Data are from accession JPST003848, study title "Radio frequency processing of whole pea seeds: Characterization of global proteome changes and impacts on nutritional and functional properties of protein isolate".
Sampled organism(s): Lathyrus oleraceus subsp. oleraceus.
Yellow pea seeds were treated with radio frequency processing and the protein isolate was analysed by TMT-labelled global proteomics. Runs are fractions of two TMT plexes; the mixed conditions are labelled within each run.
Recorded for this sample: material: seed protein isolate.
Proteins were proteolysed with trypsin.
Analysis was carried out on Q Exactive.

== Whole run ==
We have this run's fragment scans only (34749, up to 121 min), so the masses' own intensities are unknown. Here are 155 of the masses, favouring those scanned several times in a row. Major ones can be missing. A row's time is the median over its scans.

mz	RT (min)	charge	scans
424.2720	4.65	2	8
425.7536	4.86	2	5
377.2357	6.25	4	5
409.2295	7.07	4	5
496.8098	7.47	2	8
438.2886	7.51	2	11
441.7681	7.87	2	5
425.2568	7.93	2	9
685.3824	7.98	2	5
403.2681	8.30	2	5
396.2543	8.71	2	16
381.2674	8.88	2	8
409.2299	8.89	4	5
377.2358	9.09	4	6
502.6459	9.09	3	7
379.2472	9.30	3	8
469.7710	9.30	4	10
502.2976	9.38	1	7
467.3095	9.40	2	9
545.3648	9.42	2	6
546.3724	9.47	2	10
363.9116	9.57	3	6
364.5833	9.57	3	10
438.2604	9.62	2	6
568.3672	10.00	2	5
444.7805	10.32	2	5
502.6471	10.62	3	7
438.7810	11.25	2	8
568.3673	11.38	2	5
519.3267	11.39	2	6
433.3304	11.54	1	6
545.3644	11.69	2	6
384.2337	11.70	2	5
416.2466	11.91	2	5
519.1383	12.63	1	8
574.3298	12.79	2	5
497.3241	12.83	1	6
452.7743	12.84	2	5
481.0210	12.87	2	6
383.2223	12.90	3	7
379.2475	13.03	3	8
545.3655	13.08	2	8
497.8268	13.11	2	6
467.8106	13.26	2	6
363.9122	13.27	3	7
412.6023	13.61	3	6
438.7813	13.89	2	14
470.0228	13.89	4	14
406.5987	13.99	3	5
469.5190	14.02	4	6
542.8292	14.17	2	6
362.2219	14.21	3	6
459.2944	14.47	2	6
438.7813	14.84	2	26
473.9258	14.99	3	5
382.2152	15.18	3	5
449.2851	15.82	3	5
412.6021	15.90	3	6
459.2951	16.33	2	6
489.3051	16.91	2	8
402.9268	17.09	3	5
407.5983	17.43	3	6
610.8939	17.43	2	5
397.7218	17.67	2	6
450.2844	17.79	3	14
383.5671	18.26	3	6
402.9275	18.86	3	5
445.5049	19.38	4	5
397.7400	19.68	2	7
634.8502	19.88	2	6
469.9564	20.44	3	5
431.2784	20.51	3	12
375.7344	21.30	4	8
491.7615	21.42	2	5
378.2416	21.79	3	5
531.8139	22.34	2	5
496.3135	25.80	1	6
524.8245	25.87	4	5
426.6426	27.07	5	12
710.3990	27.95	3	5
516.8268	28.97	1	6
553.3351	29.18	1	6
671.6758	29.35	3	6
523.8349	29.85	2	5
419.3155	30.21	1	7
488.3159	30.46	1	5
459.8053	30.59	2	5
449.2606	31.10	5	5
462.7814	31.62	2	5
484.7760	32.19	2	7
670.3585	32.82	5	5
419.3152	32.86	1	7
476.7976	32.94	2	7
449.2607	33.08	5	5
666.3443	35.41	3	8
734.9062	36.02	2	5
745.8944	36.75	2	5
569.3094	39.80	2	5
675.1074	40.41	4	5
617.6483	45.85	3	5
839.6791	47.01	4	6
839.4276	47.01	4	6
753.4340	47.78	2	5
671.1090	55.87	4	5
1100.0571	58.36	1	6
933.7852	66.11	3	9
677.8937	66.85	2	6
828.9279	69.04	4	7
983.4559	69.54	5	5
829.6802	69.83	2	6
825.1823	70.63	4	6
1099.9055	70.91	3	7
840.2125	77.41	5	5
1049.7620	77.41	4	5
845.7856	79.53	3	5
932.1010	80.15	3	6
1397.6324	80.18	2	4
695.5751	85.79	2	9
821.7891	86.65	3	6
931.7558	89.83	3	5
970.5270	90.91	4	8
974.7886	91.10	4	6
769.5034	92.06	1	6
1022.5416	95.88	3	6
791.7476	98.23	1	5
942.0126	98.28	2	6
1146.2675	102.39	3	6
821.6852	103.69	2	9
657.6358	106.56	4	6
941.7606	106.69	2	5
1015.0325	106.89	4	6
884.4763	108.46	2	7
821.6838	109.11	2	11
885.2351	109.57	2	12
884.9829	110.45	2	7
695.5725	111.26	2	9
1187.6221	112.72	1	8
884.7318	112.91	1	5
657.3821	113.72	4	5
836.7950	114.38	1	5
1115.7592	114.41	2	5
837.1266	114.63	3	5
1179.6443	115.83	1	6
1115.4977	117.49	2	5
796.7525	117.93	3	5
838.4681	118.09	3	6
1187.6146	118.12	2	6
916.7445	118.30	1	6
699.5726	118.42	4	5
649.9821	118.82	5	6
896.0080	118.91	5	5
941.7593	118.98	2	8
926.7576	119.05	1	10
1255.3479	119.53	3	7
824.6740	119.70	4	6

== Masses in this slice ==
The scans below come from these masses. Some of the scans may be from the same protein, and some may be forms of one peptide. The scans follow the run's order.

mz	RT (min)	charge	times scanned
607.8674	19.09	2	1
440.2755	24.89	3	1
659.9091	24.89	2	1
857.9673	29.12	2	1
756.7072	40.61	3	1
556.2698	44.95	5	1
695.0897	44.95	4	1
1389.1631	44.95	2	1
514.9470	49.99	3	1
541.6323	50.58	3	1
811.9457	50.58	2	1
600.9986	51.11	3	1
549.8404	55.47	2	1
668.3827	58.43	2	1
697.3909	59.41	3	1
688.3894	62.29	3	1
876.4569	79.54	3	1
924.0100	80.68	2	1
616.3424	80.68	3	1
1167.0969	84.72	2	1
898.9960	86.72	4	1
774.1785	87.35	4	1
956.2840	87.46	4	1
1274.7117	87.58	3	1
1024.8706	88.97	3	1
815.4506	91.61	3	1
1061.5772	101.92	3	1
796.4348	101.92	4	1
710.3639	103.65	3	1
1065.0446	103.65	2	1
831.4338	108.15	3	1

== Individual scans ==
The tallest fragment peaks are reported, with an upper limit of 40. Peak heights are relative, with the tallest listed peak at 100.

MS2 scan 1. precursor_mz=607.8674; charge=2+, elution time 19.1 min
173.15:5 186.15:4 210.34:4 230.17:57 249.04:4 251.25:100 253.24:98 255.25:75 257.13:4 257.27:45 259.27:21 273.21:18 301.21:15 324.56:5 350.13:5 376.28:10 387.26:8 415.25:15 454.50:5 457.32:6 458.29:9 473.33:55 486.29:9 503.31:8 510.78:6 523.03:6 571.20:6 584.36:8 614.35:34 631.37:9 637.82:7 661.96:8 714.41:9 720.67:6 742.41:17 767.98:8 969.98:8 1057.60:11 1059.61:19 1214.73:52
Ions assigned: 376.28 = y1; 473.33 = y2; 301.21 = b1; 415.25 = b2; 486.29 = b3; 614.35 = b4; 742.41 = b5; 584.36 = y3-NH3; 273.21 = a1; 387.26 = a2; 458.29 = a3; 714.41 = a5; 1214.73 = precursor; 230.17 = intact tag
Proposed peptides:
1. [TMT6plex]-ANAQQPK[TMT6plex] - 0.99

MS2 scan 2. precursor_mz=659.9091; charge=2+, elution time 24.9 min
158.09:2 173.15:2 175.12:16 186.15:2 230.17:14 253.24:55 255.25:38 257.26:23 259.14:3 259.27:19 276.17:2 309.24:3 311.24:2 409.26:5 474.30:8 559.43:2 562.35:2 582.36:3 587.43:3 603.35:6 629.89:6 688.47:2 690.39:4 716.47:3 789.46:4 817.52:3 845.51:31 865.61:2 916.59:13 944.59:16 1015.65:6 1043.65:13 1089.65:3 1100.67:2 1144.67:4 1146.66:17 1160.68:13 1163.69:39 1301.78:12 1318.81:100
Ions assigned: 175.12 = y1; 276.17 = y2; 474.30 = y4; 603.35 = y5; 587.43 = b1; 716.47 = b2; 845.51 = b3; 944.59 = b4; 1043.65 = b5; 158.09 = y1-NH3; 259.14 = y2-NH3; 559.43 = a1; 688.47 = a2; 817.52 = a3; 916.59 = a4; 1015.65 = a5; 1318.81 = precursor; 230.17 = intact tag
Proposed peptides:
1. [TMT6plex]-K[TMT6plex]EEVVTR - 0.99

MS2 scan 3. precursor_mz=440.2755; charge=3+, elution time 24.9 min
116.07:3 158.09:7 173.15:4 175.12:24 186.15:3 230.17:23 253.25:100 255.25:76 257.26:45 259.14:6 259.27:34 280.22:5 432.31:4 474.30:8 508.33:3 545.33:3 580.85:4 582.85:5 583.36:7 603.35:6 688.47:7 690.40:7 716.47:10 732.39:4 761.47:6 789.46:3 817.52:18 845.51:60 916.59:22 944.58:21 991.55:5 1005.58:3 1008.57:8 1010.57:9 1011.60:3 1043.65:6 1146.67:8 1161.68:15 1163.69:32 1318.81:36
The same neutral mass as scan 2, at another charge and at about the same time. Shared peaks include scan 2's b2, b3, b4, b5, y1, y4 and y5.
Ions assigned: 175.12 = y1; 474.30 = y4; 603.35 = y5; 732.39 = y6; 716.47 = b2; 845.51 = b3; 944.58 = b4; 1043.65 = b5; 158.09 = y1-NH3; 259.14 = y2-NH3; 688.47 = a2; 817.52 = a3; 916.59 = a4; 1318.81 = precursor; 230.17 = intact tag
Proposed peptides:
1. [TMT6plex]-K[TMT6plex]EEVVTR - 0.99

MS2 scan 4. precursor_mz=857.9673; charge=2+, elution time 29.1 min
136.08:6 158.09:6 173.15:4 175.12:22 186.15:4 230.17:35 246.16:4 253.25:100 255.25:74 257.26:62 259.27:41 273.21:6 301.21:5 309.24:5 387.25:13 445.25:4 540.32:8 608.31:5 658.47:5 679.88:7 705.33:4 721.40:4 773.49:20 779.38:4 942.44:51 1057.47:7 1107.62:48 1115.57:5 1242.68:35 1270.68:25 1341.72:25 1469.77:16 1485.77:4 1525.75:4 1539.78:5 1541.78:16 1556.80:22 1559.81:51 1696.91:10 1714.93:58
Ions assigned: 175.12 = y1; 246.16 = y2; 445.25 = y4; 608.31 = y5; 779.38 = y7; 942.44 = y8; 1057.47 = y9; 301.21 = b1; 658.47 = b2; 773.49 = b3; 1107.62 = b6; 1270.68 = b7; 1341.72 = b8; 1469.77 = b9; 158.09 = y1-NH3; 705.33 = y6-NH3; 273.21 = a1; 1242.68 = a7; 1714.93 = precursor; 136.08 = imm(Y); 230.17 = intact tag
Proposed peptides:
1. [TMT6plex]-AK[TMT6plex]DYGNYAQAR - 0.99

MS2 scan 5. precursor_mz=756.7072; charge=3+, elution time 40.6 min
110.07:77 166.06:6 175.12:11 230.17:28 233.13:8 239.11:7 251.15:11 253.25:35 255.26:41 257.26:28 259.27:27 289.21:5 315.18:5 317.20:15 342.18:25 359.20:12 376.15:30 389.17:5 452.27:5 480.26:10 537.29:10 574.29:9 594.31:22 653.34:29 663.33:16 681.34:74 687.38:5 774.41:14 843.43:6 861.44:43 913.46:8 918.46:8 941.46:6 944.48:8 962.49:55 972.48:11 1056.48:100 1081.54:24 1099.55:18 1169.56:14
Ions assigned: 175.12 = y1; 359.20 = y3; 574.29 = y5; 687.38 = y6; 774.41 = y7; 861.44 = y8; 962.49 = y9; 1099.55 = y10; 317.20 = b1; 480.26 = b2; 537.29 = b3; 594.31 = b4; 681.34 = b5; 941.46 = b7; 1056.48 = b8; 1169.56 = b9; 342.18 = y3-NH3; 843.43 = y8-H2O; 944.48 = y9-H2O; 1081.54 = y10-H2O; 663.33 = b5-H2O; 289.21 = a1; 452.27 = a2; 653.34 = a5; 913.46 = a7; 239.11 = internal HT; 251.15 = internal IH; 376.15 = internal PYD; 110.07 = imm(H); 230.17 = intact tag
Proposed peptides:
1. [TMT6plex]-SYGGSPYDIHTSSLSQPSR - 0.99

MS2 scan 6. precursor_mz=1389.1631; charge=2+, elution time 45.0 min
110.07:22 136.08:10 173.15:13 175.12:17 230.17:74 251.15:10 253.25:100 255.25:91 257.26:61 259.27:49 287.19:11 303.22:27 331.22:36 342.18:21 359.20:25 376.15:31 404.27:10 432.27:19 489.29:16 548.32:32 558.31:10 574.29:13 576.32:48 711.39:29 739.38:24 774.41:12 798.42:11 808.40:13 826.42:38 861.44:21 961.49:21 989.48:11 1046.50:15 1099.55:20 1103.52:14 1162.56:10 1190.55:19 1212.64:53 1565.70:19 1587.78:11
Compared with scan 5, the neutral mass is about 509.21 Da heavier. Recurring here: scan 5's y1, y3, y5, y7, y8 and y10. Moved by the same mass: that scan's b1 to 826.42 (b6 here), b2 to 989.48 (b7 here), b3 to 1046.50 (b8 here), b4 to 1103.52 (b9 here), b5 to 1190.55 (b10 here).
Ions assigned: 175.12 = y1; 359.20 = y3; 574.29 = y5; 774.41 = y7; 861.44 = y8; 1099.55 = y10; 1212.64 = y11; 1587.78 = y14; 331.22 = b1; 432.27 = b2; 489.29 = b3; 576.32 = b4; 739.38 = b5; 826.42 = b6; 989.48 = b7; 1046.50 = b8; 1103.52 = b9; 1190.55 = b10; 1565.70 = b13; 342.18 = y3-NH3; 558.31 = b4-H2O; 808.40 = b6-H2O; 303.22 = a1; 404.27 = a2; 548.32 = a4; 711.39 = a5; 798.42 = a6; 961.49 = a7; 1162.56 = a10; 251.15 = internal IH; 376.15 = internal PYD; 110.07 = imm(H); 136.08 = imm(Y); 230.17 = intact tag
Proposed peptides:
1. [TMT6plex]-TTGSYSYGGSPYDIHTSSLSQPSR - 0.99

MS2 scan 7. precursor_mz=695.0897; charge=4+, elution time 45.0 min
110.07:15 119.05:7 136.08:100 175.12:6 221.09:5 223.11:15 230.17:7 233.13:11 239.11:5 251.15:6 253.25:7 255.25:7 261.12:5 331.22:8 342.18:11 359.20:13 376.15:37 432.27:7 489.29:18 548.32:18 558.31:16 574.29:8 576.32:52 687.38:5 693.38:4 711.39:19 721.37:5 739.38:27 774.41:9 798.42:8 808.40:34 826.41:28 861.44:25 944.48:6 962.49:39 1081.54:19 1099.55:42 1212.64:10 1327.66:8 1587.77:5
The same neutral mass as scan 6, in a different charge state and at about the same time. Recurring here: that scan's y1, y3, y5, y7, y8, y10, y11 and y14.
Ions assigned: 175.12 = y1; 359.20 = y3; 574.29 = y5; 687.38 = y6; 774.41 = y7; 861.44 = y8; 962.49 = y9; 1099.55 = y10; 1212.64 = y11; 1327.66 = y12; 1587.77 = y14; 331.22 = b1; 432.27 = b2; 489.29 = b3; 576.32 = b4; 739.38 = b5; 826.41 = b6; 342.18 = y3-NH3; 944.48 = y9-H2O; 1081.54 = y10-H2O; 558.31 = b4-H2O; 721.37 = b5-H2O; 808.40 = b6-H2O; 548.32 = a4; 711.39 = a5; 798.42 = a6; 221.09 = internal YG; 233.13 = internal PY-CO; 239.11 = internal HT; 251.15 = internal IH; 261.12 = internal PY; 376.15 = internal PYD; 110.07 = imm(H); 136.08 = imm(Y); 230.17 = intact tag
Proposed peptides:
1. [TMT6plex]-TTGSYSYGGSPYDIHTSSLSQPSR - 0.99

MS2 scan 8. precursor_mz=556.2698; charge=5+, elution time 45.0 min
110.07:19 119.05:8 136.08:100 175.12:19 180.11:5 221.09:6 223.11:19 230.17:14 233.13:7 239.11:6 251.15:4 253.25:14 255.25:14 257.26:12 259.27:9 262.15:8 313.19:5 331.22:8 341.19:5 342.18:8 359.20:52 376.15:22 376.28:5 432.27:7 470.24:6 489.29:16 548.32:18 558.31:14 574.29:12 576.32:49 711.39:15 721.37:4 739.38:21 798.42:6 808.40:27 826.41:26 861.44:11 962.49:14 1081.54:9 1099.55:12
Same neutral mass as scan 6, in a different charge state and at about the same time. The peaks in common include scan 6's b4, b5, b6, y1, y3, y5, y8 and y10.
Ions assigned: 175.12 = y1; 262.15 = y2; 359.20 = y3; 180.11 = y3++; 574.29 = y5; 861.44 = y8; 962.49 = y9; 1099.55 = y10; 331.22 = b1; 432.27 = b2; 489.29 = b3; 576.32 = b4; 739.38 = b5; 826.41 = b6; 341.19 = y3-H2O; 342.18 = y3-NH3; 470.24 = y4-NH3; 1081.54 = y10-H2O; 558.31 = b4-H2O; 721.37 = b5-H2O; 808.40 = b6-H2O; 548.32 = a4; 711.39 = a5; 798.42 = a6; 221.09 = internal YG; 239.11 = internal HT; 251.15 = internal IH; 376.15 = internal PYD; 110.07 = imm(H); 136.08 = imm(Y); 230.17 = intact tag
Proposed peptides:
1. [TMT6plex]-TTGSYSYGGSPYDIHTSSLSQPSR - 0.99

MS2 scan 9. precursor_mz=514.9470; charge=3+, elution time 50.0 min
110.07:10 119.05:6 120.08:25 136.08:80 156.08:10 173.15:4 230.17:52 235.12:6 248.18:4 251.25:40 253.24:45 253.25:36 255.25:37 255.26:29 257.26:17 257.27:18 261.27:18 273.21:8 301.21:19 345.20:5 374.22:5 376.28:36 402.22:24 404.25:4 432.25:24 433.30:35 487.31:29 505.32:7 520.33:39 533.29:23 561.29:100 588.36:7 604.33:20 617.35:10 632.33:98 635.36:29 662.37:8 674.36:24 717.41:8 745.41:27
Ions assigned: 376.28 = y1; 433.30 = y2; 520.33 = y3; 635.36 = y4; 301.21 = b1; 432.25 = b2; 561.29 = b3; 632.33 = b4; 745.41 = b5; 617.35 = y4-H2O; 273.21 = a1; 404.25 = a2; 533.29 = a3; 604.33 = a4; 717.41 = a5; 136.08 = imm(Y); 230.17 = intact tag
Proposed peptides:
1. [TMT6plex]-AMEALYDSGK[TMT6plex] - 0.99

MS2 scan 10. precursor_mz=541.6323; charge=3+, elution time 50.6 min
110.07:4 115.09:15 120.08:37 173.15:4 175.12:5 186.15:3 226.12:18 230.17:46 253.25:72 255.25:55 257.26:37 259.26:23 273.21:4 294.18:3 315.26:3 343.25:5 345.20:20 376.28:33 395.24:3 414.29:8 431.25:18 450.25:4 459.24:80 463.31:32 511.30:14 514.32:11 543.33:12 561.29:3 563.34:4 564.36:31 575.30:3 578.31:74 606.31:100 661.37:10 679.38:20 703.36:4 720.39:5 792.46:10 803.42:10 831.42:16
Ions assigned: 376.28 = y1; 463.31 = y2; 564.36 = y3; 679.38 = y4; 792.46 = y5; 345.20 = b1; 459.24 = b2; 606.31 = b3; 703.36 = b4; 831.42 = b5; 661.37 = y4-H2O; 431.25 = a2; 578.31 = a3; 803.42 = a5; 226.12 = internal PQ; 120.08 = imm(F); 230.17 = intact tag
Proposed peptides:
1. [TMT6plex]-DNFPQLDTSK[TMT6plex] - 0.99

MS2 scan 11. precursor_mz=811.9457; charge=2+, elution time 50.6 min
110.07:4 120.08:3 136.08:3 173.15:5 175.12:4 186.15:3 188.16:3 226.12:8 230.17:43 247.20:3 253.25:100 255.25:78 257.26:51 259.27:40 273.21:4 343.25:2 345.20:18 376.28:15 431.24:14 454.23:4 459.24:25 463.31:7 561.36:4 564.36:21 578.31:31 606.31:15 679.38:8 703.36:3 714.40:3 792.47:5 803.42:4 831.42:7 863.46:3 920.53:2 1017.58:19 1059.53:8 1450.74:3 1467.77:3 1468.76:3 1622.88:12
The same neutral mass as scan 10, at another charge and at about the same time. Shared peaks include that scan's b3, b4, b5, y1, y2, y3, y4 and y5.
Ions assigned: 376.28 = y1; 463.31 = y2; 564.36 = y3; 679.38 = y4; 792.47 = y5; 920.53 = y6; 1017.58 = y7; 345.20 = b1; 459.24 = b2; 606.31 = b3; 703.36 = b4; 831.42 = b5; 1059.53 = b7; 431.24 = a2; 578.31 = a3; 803.42 = a5; 1622.88 = precursor; 454.23 = internal PQLD; 120.08 = imm(F); 230.17 = intact tag
Proposed peptides:
1. [TMT6plex]-DNFPQLDTSK[TMT6plex] - 0.99

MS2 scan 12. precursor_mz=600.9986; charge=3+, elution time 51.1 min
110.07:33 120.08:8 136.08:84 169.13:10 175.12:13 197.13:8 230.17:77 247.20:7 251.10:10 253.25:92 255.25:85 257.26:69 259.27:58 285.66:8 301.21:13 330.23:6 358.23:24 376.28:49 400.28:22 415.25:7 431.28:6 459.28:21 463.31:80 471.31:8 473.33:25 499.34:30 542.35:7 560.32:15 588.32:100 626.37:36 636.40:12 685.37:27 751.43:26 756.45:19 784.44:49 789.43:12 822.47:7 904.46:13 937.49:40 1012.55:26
Ions assigned: 376.28 = y1; 463.31 = y2; 626.37 = y3; 789.43 = y4; 904.46 = y5; 358.23 = b1; 459.28 = b2; 588.32 = b3; 685.37 = b4; 784.44 = b5; 1012.55 = b7; 330.23 = a1; 431.28 = a2; 560.32 = a3; 756.45 = a5; 169.13 = internal PV-CO; 197.13 = internal PV; 251.10 = internal YS; 136.08 = imm(Y); 230.17 = intact tag
Proposed peptides:
1. [TMT6plex]-QTEPVIDYYSK[TMT6plex] - 0.99

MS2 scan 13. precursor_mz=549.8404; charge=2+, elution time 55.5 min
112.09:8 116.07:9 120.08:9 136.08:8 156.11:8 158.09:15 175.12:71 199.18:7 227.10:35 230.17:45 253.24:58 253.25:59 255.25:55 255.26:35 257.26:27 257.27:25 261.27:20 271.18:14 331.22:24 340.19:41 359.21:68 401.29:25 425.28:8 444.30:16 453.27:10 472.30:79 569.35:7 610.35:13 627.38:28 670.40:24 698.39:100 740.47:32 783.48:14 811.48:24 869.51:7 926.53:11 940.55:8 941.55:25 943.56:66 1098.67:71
Ions assigned: 175.12 = y1; 401.29 = y3; 627.38 = y5; 740.47 = y6; 359.21 = b1; 472.30 = b2; 569.35 = b3; 698.39 = b4; 811.48 = b5; 158.09 = y1-NH3; 271.18 = y2-NH3; 610.35 = y5-NH3; 331.22 = a1; 444.30 = a2; 670.40 = a4; 783.48 = a5; 1098.67 = precursor; 227.10 = internal PE; 340.19 = internal LPE; 453.27 = internal LPEL; 112.09 = imm(R-NH3); 230.17 = intact tag
Proposed peptides:
1. [TMT6plex]-ELPELLR - 0.99

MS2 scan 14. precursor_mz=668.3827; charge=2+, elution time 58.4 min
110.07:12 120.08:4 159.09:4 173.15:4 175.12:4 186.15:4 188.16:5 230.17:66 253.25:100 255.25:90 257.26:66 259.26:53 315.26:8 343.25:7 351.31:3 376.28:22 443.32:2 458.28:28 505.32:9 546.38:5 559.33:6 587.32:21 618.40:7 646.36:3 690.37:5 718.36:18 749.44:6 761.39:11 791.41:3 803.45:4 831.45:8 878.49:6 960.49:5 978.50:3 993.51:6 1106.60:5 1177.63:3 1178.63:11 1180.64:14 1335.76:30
Ions assigned: 376.28 = y1; 505.32 = y2; 618.40 = y3; 749.44 = y4; 878.49 = y5; 993.51 = y6; 343.25 = b1; 458.28 = b2; 587.32 = b3; 718.36 = b4; 831.45 = b5; 960.49 = b6; 315.26 = a1; 559.33 = a3; 690.37 = a4; 803.45 = a5; 1335.76 = precursor; 230.17 = intact tag
Proposed peptides:
1. [TMT6plex]-LDEMLEK[TMT6plex] - 0.99

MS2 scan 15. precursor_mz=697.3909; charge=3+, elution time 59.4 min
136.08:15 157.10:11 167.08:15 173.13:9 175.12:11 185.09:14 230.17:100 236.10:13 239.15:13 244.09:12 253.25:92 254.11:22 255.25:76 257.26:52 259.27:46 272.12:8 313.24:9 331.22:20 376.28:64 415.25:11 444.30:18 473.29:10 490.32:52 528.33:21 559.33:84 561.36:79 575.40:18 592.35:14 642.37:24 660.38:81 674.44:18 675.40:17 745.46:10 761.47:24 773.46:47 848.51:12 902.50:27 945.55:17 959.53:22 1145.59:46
Ions assigned: 376.28 = y1; 490.32 = y2; 561.36 = y3; 674.44 = y4; 761.47 = y5; 848.51 = y6; 945.55 = y7; 331.22 = b1; 444.30 = b2; 559.33 = b3; 660.38 = b4; 773.46 = b5; 902.50 = b6; 959.53 = b7; 1145.59 = b9; 473.29 = y2-NH3; 642.37 = b4-H2O; 745.46 = a5; 157.10 = internal PS-CO; 167.08 = internal PS-H2O; 185.09 = internal PS; 244.09 = internal GAD; 254.11 = internal PSS-H2O; 272.12 = internal PSS; 230.17 = intact tag
Proposed peptides:
1. [TMT6plex]-TIDTLEGADPSSLANK[TMT6plex] - 0.90

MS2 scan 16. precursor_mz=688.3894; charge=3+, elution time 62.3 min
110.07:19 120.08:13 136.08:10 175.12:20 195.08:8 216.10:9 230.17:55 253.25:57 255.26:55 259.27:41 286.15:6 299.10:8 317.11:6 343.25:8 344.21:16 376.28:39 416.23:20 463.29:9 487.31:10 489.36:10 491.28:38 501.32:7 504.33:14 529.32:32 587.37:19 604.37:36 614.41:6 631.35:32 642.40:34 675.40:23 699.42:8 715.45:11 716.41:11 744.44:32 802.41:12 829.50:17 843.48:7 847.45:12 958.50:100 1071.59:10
Ions assigned: 376.28 = y1; 504.33 = y2; 416.23 = b2; 529.32 = b3; 642.40 = b4; 699.42 = b5; 843.48 = b7; 958.50 = b8; 1071.59 = b9; 487.31 = y2-NH3; 587.37 = y3-CH4SO; 716.41 = y4-CH4SO; 829.50 = y5-CH4SO; 501.32 = a3; 614.41 = a4; 317.11 = internal GGSD; 230.17 = intact tag
Proposed peptides:
1. [TMT6plex]-GELIGGSDIVLEM[Oxidation]QK[TMT6plex] - 0.99

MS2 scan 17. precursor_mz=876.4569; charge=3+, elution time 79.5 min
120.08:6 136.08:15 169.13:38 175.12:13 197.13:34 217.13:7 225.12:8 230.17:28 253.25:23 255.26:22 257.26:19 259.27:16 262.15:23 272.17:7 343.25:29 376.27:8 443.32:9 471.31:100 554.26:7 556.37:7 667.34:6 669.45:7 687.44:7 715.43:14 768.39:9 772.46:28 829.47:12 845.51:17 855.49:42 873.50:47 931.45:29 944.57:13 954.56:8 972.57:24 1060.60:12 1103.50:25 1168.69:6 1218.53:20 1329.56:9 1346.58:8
Ions assigned: 175.12 = y1; 262.15 = y2; 554.26 = y4; 667.34 = y5; 768.39 = y6; 931.45 = y7; 1103.50 = y9; 1218.53 = y10; 1346.58 = y11; 343.25 = b1; 471.31 = b2; 715.43 = b4; 772.46 = b5; 873.50 = b6; 972.57 = b7; 1168.69 = b9; 1329.56 = y11-NH3; 855.49 = b6-H2O; 954.56 = b7-H2O; 443.32 = a2; 687.44 = a4; 845.51 = a6; 944.57 = a7; 169.13 = internal VP-CO; 197.13 = internal VP; 120.08 = imm(F); 136.08 = imm(Y); 230.17 = intact tag
Proposed peptides:
1. [TMT6plex]-LQPFGTVPVIQDGDYTLYESR - 0.99

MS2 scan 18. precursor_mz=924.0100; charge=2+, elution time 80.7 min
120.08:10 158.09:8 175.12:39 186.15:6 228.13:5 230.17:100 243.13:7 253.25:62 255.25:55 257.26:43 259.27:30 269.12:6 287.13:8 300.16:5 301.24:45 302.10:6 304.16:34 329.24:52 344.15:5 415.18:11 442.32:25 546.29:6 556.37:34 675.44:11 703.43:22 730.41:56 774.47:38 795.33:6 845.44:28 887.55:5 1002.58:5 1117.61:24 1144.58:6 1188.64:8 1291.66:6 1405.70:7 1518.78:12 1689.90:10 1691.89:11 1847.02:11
Ions assigned: 175.12 = y1; 304.16 = y2; 546.29 = y4; 730.41 = y6; 845.44 = y7; 1144.58 = y10; 1291.66 = y11; 1405.70 = y12; 1518.78 = y13; 329.24 = b1; 442.32 = b2; 556.37 = b3; 703.43 = b4; 774.47 = b5; 887.55 = b6; 1002.58 = b7; 1117.61 = b8; 1188.64 = b9; 158.09 = y1-NH3; 287.13 = y2-NH3; 301.24 = a1; 675.44 = a4; 1847.02 = precursor; 228.13 = internal LN; 243.13 = internal LE; 300.16 = internal AID; 302.10 = internal DDA; 344.15 = internal IDD; 415.18 = internal AIDD; 120.08 = imm(F); 230.17 = intact tag
Proposed peptides:
1. [TMT6plex]-VLNFAIDDAILEER - 0.99

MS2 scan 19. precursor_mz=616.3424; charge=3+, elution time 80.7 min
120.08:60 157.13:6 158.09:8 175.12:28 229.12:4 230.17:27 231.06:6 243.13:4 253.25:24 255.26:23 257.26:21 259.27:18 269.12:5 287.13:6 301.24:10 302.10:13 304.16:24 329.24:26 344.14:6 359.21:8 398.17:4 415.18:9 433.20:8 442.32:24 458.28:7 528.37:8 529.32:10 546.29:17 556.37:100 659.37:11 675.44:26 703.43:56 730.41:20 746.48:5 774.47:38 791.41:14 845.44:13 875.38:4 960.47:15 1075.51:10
Same neutral mass as scan 18, at another charge and at about the same time. Recurring here: scan 18's b3, b4, b5, y1, y2, y4, y6 and y7.
Ions assigned: 175.12 = y1; 304.16 = y2; 433.20 = y3; 546.29 = y4; 659.37 = y5; 730.41 = y6; 845.44 = y7; 960.47 = y8; 329.24 = b1; 442.32 = b2; 556.37 = b3; 703.43 = b4; 774.47 = b5; 158.09 = y1-NH3; 287.13 = y2-NH3; 301.24 = a1; 528.37 = a3; 675.44 = a4; 746.48 = a5; 229.12 = internal ID; 231.06 = internal DD; 243.13 = internal LE; 302.10 = internal DDA; 344.14 = internal IDD; 415.18 = internal AIDD; 120.08 = imm(F); 230.17 = intact tag
Proposed peptides:
1. [TMT6plex]-VLNFAIDDAILEER - 0.99

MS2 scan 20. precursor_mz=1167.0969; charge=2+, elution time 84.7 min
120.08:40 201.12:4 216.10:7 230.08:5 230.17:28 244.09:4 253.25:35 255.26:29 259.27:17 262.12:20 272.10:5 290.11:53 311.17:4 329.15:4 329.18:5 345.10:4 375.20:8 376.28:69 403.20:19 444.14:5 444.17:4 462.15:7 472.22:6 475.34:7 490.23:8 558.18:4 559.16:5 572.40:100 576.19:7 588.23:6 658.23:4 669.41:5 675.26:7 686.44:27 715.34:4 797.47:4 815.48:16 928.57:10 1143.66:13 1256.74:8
Ions assigned: none made
Proposed peptides: not identified

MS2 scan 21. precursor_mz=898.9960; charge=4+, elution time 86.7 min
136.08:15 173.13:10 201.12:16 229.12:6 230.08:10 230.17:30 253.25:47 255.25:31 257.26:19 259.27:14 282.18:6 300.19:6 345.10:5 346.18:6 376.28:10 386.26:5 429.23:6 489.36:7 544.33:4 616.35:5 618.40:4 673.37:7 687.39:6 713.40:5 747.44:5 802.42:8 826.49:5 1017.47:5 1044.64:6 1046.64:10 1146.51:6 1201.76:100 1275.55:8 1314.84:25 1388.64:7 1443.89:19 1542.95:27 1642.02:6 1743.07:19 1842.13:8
Ions assigned: 376.28 = y1; 489.36 = y2; 618.40 = y3; 747.44 = y4; 1201.76 = y6; 1314.84 = y7; 1443.89 = y8; 1542.95 = y9; 1642.02 = y10; 1743.07 = y11; 1842.13 = y12; 230.08 = b2; 345.10 = b3; 1017.47 = b7; 1146.51 = b8; 1275.55 = b9; 1388.64 = b10; 173.13 = internal SL-CO; 201.12 = internal SL; 229.12 = internal VE; 282.18 = internal SLV-H2O; 300.19 = internal SLV; 429.23 = internal TVVE; 544.33 = internal DAK[TMT6plex]; 616.35 = internal K[TMT6plex]EE; 673.37 = internal EDAK[TMT6plex]; 687.39 = internal AK[TMT6plex]EE; 826.49 = internal PK[TMT6plex]EEL; 136.08 = imm(Y); 230.17 = intact tag
Proposed peptides:
1. NDDEDAK[TMT6plex]EELYSLVTVVEIPK[TMT6plex]EELK[TMT6plex] - 0.99

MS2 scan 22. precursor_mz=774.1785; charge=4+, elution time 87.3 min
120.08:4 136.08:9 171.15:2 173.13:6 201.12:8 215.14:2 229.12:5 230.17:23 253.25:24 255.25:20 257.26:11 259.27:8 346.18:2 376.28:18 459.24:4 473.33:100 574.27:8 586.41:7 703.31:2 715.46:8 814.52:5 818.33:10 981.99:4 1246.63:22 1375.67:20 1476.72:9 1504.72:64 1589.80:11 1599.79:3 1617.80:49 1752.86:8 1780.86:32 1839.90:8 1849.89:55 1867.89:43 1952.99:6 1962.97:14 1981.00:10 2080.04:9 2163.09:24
Ions assigned: 376.28 = y1; 473.33 = y2; 586.41 = y3; 715.46 = y4; 814.52 = y5; 459.24 = b2; 574.27 = b3; 703.31 = b4; 818.33 = b5; 1246.63 = b7; 1375.67 = b8; 1504.72 = b9; 1617.80 = b10; 1780.86 = b11; 1867.89 = b12; 2080.04 = b14; 1599.79 = b10-H2O; 1849.89 = b12-H2O; 1962.97 = b13-H2O; 981.99 = b13-H2O++; 2163.09 = b15-H2O; 1476.72 = a9; 1589.80 = a10; 1752.86 = a11; 1839.90 = a12; 173.13 = internal SL-CO; 201.12 = internal SL; 229.12 = internal VE; 136.08 = imm(Y); 230.17 = intact tag
Proposed peptides:
1. [TMT6plex]-NDDEDAK[TMT6plex]EELYSLVTVVEIPK[TMT6plex] - 0.99

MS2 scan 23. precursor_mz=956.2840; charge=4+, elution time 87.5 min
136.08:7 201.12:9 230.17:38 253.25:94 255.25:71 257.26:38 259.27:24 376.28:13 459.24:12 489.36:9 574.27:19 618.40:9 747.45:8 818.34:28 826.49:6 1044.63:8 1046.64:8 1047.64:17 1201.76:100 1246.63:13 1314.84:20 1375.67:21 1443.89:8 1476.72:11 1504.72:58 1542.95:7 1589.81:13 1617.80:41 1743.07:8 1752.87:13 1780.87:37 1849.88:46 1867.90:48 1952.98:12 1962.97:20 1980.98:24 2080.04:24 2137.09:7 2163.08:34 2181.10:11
Against scan 21, the neutral mass is about 229.15 Da heavier. The peaks in common include scan 21's y2, y3, y4, y6, y7, y8, y9 and y11. Moved by the same mass: scan 21's b2 to 459.24, b3 to 574.27, b7 to 1246.63, b8 to 1375.67, b9 to 1504.72.
Ions assigned: 376.28 = y1; 489.36 = y2; 618.40 = y3; 747.45 = y4; 1201.76 = y6; 1314.84 = y7; 1443.89 = y8; 1542.95 = y9; 1743.07 = y11; 459.24 = b2; 574.27 = b3; 818.34 = b5; 1246.63 = b7; 1375.67 = b8; 1504.72 = b9; 1617.80 = b10; 1780.87 = b11; 1867.90 = b12; 1980.98 = b13; 2080.04 = b14; 2181.10 = b15; 1849.88 = b12-H2O; 1962.97 = b13-H2O; 2163.08 = b15-H2O; 1476.72 = a9; 1589.81 = a10; 1752.87 = a11; 1952.98 = a13; 201.12 = internal SL; 826.49 = internal PK[TMT6plex]EEL; 136.08 = imm(Y); 230.17 = intact tag
Proposed peptides:
1. [TMT6plex]-NDDEDAK[TMT6plex]EELYSLVTVVEIPK[TMT6plex]EELK[TMT6plex] - 0.99

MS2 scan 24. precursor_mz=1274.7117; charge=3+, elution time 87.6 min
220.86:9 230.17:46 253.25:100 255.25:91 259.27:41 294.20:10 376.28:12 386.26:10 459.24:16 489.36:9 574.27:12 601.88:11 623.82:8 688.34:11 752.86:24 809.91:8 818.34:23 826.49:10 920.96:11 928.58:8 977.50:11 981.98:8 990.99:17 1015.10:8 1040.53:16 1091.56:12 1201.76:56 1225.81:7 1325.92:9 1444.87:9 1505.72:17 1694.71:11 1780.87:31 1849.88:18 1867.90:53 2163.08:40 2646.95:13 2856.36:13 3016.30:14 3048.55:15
Same neutral mass as scan 23, in a different charge state and at about the same time. Shared peaks include that scan's b2, b3, b5, b11, b12, y1, y2 and y6.
Ions assigned: 376.28 = y1; 489.36 = y2; 1201.76 = y6; 459.24 = b2; 574.27 = b3; 818.34 = b5; 623.82 = b7++; 688.34 = b8++; 752.86 = b9++; 1780.87 = b11; 1867.90 = b12; 990.99 = b13++; 1040.53 = b14++; 1849.88 = b12-H2O; 981.98 = b13-H2O++; 2163.08 = b15-H2O; 826.49 = internal PK[TMT6plex]EEL; 230.17 = intact tag
Proposed peptides:
1. [TMT6plex]-NDDEDAK[TMT6plex]EELYSLVTVVEIPK[TMT6plex]EELK[TMT6plex] - 0.99

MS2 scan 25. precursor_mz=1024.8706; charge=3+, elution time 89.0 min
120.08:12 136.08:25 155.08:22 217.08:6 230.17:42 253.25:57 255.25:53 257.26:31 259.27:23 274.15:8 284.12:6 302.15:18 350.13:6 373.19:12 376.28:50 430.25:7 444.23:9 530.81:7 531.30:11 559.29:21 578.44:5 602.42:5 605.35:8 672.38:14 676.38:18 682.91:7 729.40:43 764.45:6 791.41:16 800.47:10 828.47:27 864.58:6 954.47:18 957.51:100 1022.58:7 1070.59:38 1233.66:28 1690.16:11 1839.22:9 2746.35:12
Ions assigned: 376.28 = y1; 605.35 = y3; 676.38 = y4; 791.41 = y5; 954.47 = y6; 430.25 = b2; 559.29 = b3; 672.38 = b4; 729.40 = b5; 828.47 = b6; 957.51 = b7; 1070.59 = b8; 1233.66 = b9; 800.47 = a6; 155.08 = internal PG; 217.08 = internal SE; 302.15 = internal PGF; 373.19 = internal PGFA; 444.23 = internal PGFAA; 120.08 = imm(F); 136.08 = imm(Y); 230.17 = intact tag
Proposed peptides:
1. [TMT6plex]-AEELGVEIYPGFAASEILYDANDK[TMT6plex] - 0.99

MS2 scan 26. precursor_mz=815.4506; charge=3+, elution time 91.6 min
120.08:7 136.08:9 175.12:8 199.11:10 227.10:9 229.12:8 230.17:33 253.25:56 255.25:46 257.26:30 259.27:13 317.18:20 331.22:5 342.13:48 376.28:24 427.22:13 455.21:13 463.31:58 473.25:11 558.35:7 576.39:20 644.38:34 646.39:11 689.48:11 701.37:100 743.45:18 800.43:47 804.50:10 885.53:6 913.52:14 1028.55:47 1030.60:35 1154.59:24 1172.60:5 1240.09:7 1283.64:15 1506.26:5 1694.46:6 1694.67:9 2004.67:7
Ions assigned: 376.28 = y1; 463.31 = y2; 576.39 = y3; 689.48 = y4; 804.50 = y5; 1030.60 = y7; 473.25 = b2; 701.37 = b4; 800.43 = b5; 913.52 = b6; 1028.55 = b7; 1283.64 = b9-H2O; 331.22 = a1; 558.35 = a3; 885.53 = a6; 199.11 = internal PE-CO; 227.10 = internal PE; 229.12 = internal LD; 342.13 = internal PED; 427.22 = internal SIPE; 455.21 = internal IPED; 230.17 = intact tag
Proposed peptides:
1. [TMT6plex]-ENLDVIDWSIPEDLISK[TMT6plex] - 0.99

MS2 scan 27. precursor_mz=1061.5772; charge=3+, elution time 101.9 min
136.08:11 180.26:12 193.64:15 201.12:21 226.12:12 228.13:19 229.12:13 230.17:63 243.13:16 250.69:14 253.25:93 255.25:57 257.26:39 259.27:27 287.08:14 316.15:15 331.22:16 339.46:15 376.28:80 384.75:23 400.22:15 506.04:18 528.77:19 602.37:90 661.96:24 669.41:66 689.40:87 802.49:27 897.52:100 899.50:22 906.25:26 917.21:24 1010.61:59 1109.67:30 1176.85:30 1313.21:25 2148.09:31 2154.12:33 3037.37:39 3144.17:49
Ions assigned: 376.28 = y1; 602.37 = y3; 689.40 = y4; 802.49 = y5; 331.22 = b1; 669.41 = b4; 897.52 = b6; 1010.61 = b7; 1109.67 = b8; 2154.12 = b17; 899.50 = y6-NH3; 201.12 = internal LS; 226.12 = internal PQ; 228.13 = internal LN; 229.12 = internal VE; 243.13 = internal EL; 230.17 = intact tag
Proposed peptides:
1. [TMT6plex]-TPQLVELVDDSQDIEELLNLSPEK[TMT6plex] - 0.90

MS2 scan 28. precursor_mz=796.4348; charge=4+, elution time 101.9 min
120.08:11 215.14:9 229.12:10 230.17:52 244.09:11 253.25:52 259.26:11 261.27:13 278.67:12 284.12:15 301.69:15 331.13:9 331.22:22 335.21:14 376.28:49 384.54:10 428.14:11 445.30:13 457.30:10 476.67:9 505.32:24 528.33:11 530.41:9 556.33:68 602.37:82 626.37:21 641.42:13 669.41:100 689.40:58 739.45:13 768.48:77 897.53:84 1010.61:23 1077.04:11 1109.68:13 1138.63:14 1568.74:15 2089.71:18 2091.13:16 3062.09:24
The same neutral mass as scan 27, in a different charge state and at about the same time. The peaks in common include scan 27's b1, b4, b6, b7, b8, y1, y3 and y4.
Ions assigned: 376.28 = y1; 505.32 = y2; 602.37 = y3; 301.69 = y3++; 689.40 = y4; 331.22 = b1; 556.33 = b3; 669.41 = b4; 768.48 = b5; 897.53 = b6; 1010.61 = b7; 1109.68 = b8; 528.33 = a3; 641.42 = a4; 229.12 = internal VE; 244.09 = internal QD; 331.13 = internal DSQ; 230.17 = intact tag
Proposed peptides:
1. [TMT6plex]-TPQLVELVDDSQDIEELLNLSPEK[TMT6plex] - 0.90

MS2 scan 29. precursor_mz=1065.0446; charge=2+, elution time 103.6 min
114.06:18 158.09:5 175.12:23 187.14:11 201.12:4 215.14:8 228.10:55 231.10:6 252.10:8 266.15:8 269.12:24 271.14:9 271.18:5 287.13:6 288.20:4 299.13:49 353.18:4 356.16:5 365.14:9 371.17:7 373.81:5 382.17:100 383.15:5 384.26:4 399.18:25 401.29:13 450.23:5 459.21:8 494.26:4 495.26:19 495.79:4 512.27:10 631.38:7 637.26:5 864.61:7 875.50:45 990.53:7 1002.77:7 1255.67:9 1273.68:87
Ions assigned: 175.12 = y1; 288.20 = y2; 401.29 = y3; 631.38 = y5; 875.50 = y7; 990.53 = y8; 1273.68 = y11; 114.06 = b1; 228.10 = b2; 299.13 = b3; 158.09 = y1-NH3; 271.18 = y2-NH3; 384.26 = y3-NH3; 1255.67 = y11-H2O; 382.17 = b4-H2O; 383.15 = b4-NH3; 495.26 = b5-H2O; 271.14 = a3; 187.14 = internal TL-CO; 215.14 = internal TL; 231.10 = internal TE; 269.12 = internal NAT-H2O; 287.13 = internal NAT; 459.21 = internal TLED; 512.27 = internal PSVDL
Proposed peptides:
1. [Acetyl]-ANATLEDVPSVDLMTELLR - 0.99

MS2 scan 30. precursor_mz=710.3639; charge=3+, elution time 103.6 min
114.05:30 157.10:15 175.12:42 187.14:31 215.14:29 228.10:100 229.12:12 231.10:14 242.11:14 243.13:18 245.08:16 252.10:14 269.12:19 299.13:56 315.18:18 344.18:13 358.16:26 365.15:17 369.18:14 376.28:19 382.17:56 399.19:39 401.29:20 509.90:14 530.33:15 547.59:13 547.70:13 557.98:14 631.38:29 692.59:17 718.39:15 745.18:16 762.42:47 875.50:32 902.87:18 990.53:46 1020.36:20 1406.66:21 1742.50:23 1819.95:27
Same neutral mass as scan 29, in a different charge state and at about the same time. The peaks in common include scan 29's b1, b2, b3, y1, y3, y5, y7 and y8.
Ions assigned: 175.12 = y1; 401.29 = y3; 530.33 = y4; 631.38 = y5; 762.42 = y6; 875.50 = y7; 990.53 = y8; 114.05 = b1; 228.10 = b2; 299.13 = b3; 382.17 = b4-H2O; 187.14 = internal TL-CO; 215.14 = internal TL; 229.12 = internal DL; 231.10 = internal TE; 243.13 = internal LE; 245.08 = internal ED; 344.18 = internal TLE; 358.16 = internal LED; 399.19 = internal DVPS
Proposed peptides:
1. [Acetyl]-ANATLEDVPSVDLMTELLR - 0.99

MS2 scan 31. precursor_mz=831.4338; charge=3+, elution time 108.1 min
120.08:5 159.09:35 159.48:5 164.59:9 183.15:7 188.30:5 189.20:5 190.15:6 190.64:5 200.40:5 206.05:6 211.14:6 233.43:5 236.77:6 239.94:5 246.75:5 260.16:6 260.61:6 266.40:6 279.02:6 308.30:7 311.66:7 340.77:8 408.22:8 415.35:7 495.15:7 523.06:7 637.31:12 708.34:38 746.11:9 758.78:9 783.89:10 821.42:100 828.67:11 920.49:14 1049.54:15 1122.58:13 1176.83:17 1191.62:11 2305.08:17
Ions assigned: 637.31 = b3; 708.34 = b4; 821.42 = b5; 920.49 = b6; 1049.54 = b7; 1191.62 = b9; 183.15 = internal PL-CO; 211.14 = internal PL; 159.09 = imm(W)
Proposed peptides:
1. [TMT6plex]-YEDALVEAAWPLGSAIEAVSAT - 0.90

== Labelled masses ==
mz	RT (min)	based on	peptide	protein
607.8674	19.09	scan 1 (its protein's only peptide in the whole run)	[TMT6plex]-ANAQQPK[TMT6plex]	V-type proton ATPase proteolipid subunit (A0A9D5BCW8) (rests on one peptide)
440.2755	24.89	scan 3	[TMT6plex]-K[TMT6plex]EEVVTR	60S ribosomal protein L31 (A0A9D4ZUL2)
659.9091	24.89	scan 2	[TMT6plex]-K[TMT6plex]EEVVTR	60S ribosomal protein L31 (A0A9D4ZUL2)
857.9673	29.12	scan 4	[TMT6plex]-AK[TMT6plex]DYGNYAQAR	Oleosin (A0A9D4WKG4)
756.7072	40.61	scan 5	[TMT6plex]-SYGGSPYDIHTSSLSQPSR	Oleosin (A0A9D4WKG4)
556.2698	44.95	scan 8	[TMT6plex]-TTGSYSYGGSPYDIHTSSLSQPSR	Oleosin (A0A9D4WKG4)
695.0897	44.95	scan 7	[TMT6plex]-TTGSYSYGGSPYDIHTSSLSQPSR	Oleosin (A0A9D4WKG4)
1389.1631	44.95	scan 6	[TMT6plex]-TTGSYSYGGSPYDIHTSSLSQPSR	Oleosin (A0A9D4WKG4)
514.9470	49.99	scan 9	[TMT6plex]-AMEALYDSGK[TMT6plex]	NADPH-dependent aldo-keto reductase (A0A9D4W070)
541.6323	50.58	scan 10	[TMT6plex]-DNFPQLDTSK[TMT6plex]	S-formylglutathione hydrolase (A0A9D4W5V3)
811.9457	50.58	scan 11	[TMT6plex]-DNFPQLDTSK[TMT6plex]	S-formylglutathione hydrolase (A0A9D4W5V3)
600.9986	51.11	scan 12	[TMT6plex]-QTEPVIDYYSK[TMT6plex]	adenylate kinase (A0A9D5AS10)
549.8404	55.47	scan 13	[TMT6plex]-ELPELLR	S-formylglutathione hydrolase (A0A9D4W5V3)
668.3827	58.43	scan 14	[TMT6plex]-LDEMLEK[TMT6plex]	adenylate kinase (A0A9D5AS10)
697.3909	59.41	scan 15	[TMT6plex]-TIDTLEGADPSSLANK[TMT6plex]	Monothiol glutaredoxin-S17 (A0A9D4VMA8)
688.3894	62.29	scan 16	[TMT6plex]-GELIGGSDIVLEM[Oxidation]QK[TMT6plex]	Monothiol glutaredoxin-S17 (A0A9D4VMA8)
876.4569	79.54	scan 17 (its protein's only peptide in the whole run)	[TMT6plex]-LQPFGTVPVIQDGDYTLYESR	glutathione transferase (A0A9D4Y5S3) (rests on one peptide)
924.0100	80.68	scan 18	[TMT6plex]-VLNFAIDDAILEER	adenylate kinase (A0A9D5AS10)
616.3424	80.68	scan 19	[TMT6plex]-VLNFAIDDAILEER	adenylate kinase (A0A9D5AS10)
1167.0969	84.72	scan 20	unknown	-
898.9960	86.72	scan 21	NDDEDAK[TMT6plex]EELYSLVTVVEIPK[TMT6plex]EELK[TMT6plex]	60S ribosomal protein L31 (A0A9D4ZUL2)
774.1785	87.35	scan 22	[TMT6plex]-NDDEDAK[TMT6plex]EELYSLVTVVEIPK[TMT6plex]	60S ribosomal protein L31 (A0A9D4ZUL2)
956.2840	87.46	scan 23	[TMT6plex]-NDDEDAK[TMT6plex]EELYSLVTVVEIPK[TMT6plex]EELK[TMT6plex]	60S ribosomal protein L31 (A0A9D4ZUL2)
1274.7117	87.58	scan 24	[TMT6plex]-NDDEDAK[TMT6plex]EELYSLVTVVEIPK[TMT6plex]EELK[TMT6plex]	60S ribosomal protein L31 (A0A9D4ZUL2)
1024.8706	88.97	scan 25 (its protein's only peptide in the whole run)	[TMT6plex]-AEELGVEIYPGFAASEILYDANDK[TMT6plex]	Electron transfer flavoprotein-ubiquinone oxidoreductase (A0A9D5ANE3) (rests on one peptide)
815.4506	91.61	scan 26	[TMT6plex]-ENLDVIDWSIPEDLISK[TMT6plex]	NADPH-dependent aldo-keto reductase (A0A9D4W070)
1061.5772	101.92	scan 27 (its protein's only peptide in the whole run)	[TMT6plex]-TPQLVELVDDSQDIEELLNLSPEK[TMT6plex]	Fimbrin (A0A9D4Y960) (rests on one peptide)
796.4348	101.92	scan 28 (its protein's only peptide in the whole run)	[TMT6plex]-TPQLVELVDDSQDIEELLNLSPEK[TMT6plex]	Fimbrin (A0A9D4Y960) (rests on one peptide)
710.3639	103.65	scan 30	[Acetyl]-ANATLEDVPSVDLMTELLR	adenylate kinase (A0A9D5AS10)
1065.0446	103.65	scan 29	[Acetyl]-ANATLEDVPSVDLMTELLR	adenylate kinase (A0A9D5AS10)
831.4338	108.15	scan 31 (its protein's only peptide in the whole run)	[TMT6plex]-YEDALVEAAWPLGSAIEAVSAT	Apyrase 2 (A0A9D4XUV6) (rests on one peptide)

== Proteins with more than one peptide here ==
- Scans 2, 3, 21, 22, 23 and 24: 3 peptides of 60S ribosomal protein L31 (KIW84_070551, A0A9D4ZUL2). These scans cover residues 63-69 and 139-163 of its 174 residues.
- Scans 4, 5, 6, 7 and 8: 3 peptides of Oleosin (KIW84_050867, A0A9D4WKG4). These scans cover residues 8-31 and 139-149 of its 158 residues.
- Scans 9 and 26: 2 peptides of NADPH-dependent aldo-keto reductase (KIW84_076560, A0A9D4W070). These scans cover residues 145-154 and 266-282 of its 316 residues.
- Scans 10, 11 and 13: 2 peptides of S-formylglutathione hydrolase (KIW84_062752, A0A9D4W5V3). These scans cover residues 130-146 of its 286 residues.
- Scans 12, 14, 18, 19, 29 and 30: 4 peptides of adenylate kinase (KIW84_042018, A0A9D5AS10). These scans cover residues 2-20, 125-131, 139-152 and 207-217 of its 243 residues.
- Scans 15 and 16: 2 peptides of Monothiol glutaredoxin-S17 (KIW84_072936, A0A9D4VMA8). These scans cover residues 86-101 and 359-373 of its 490 residues.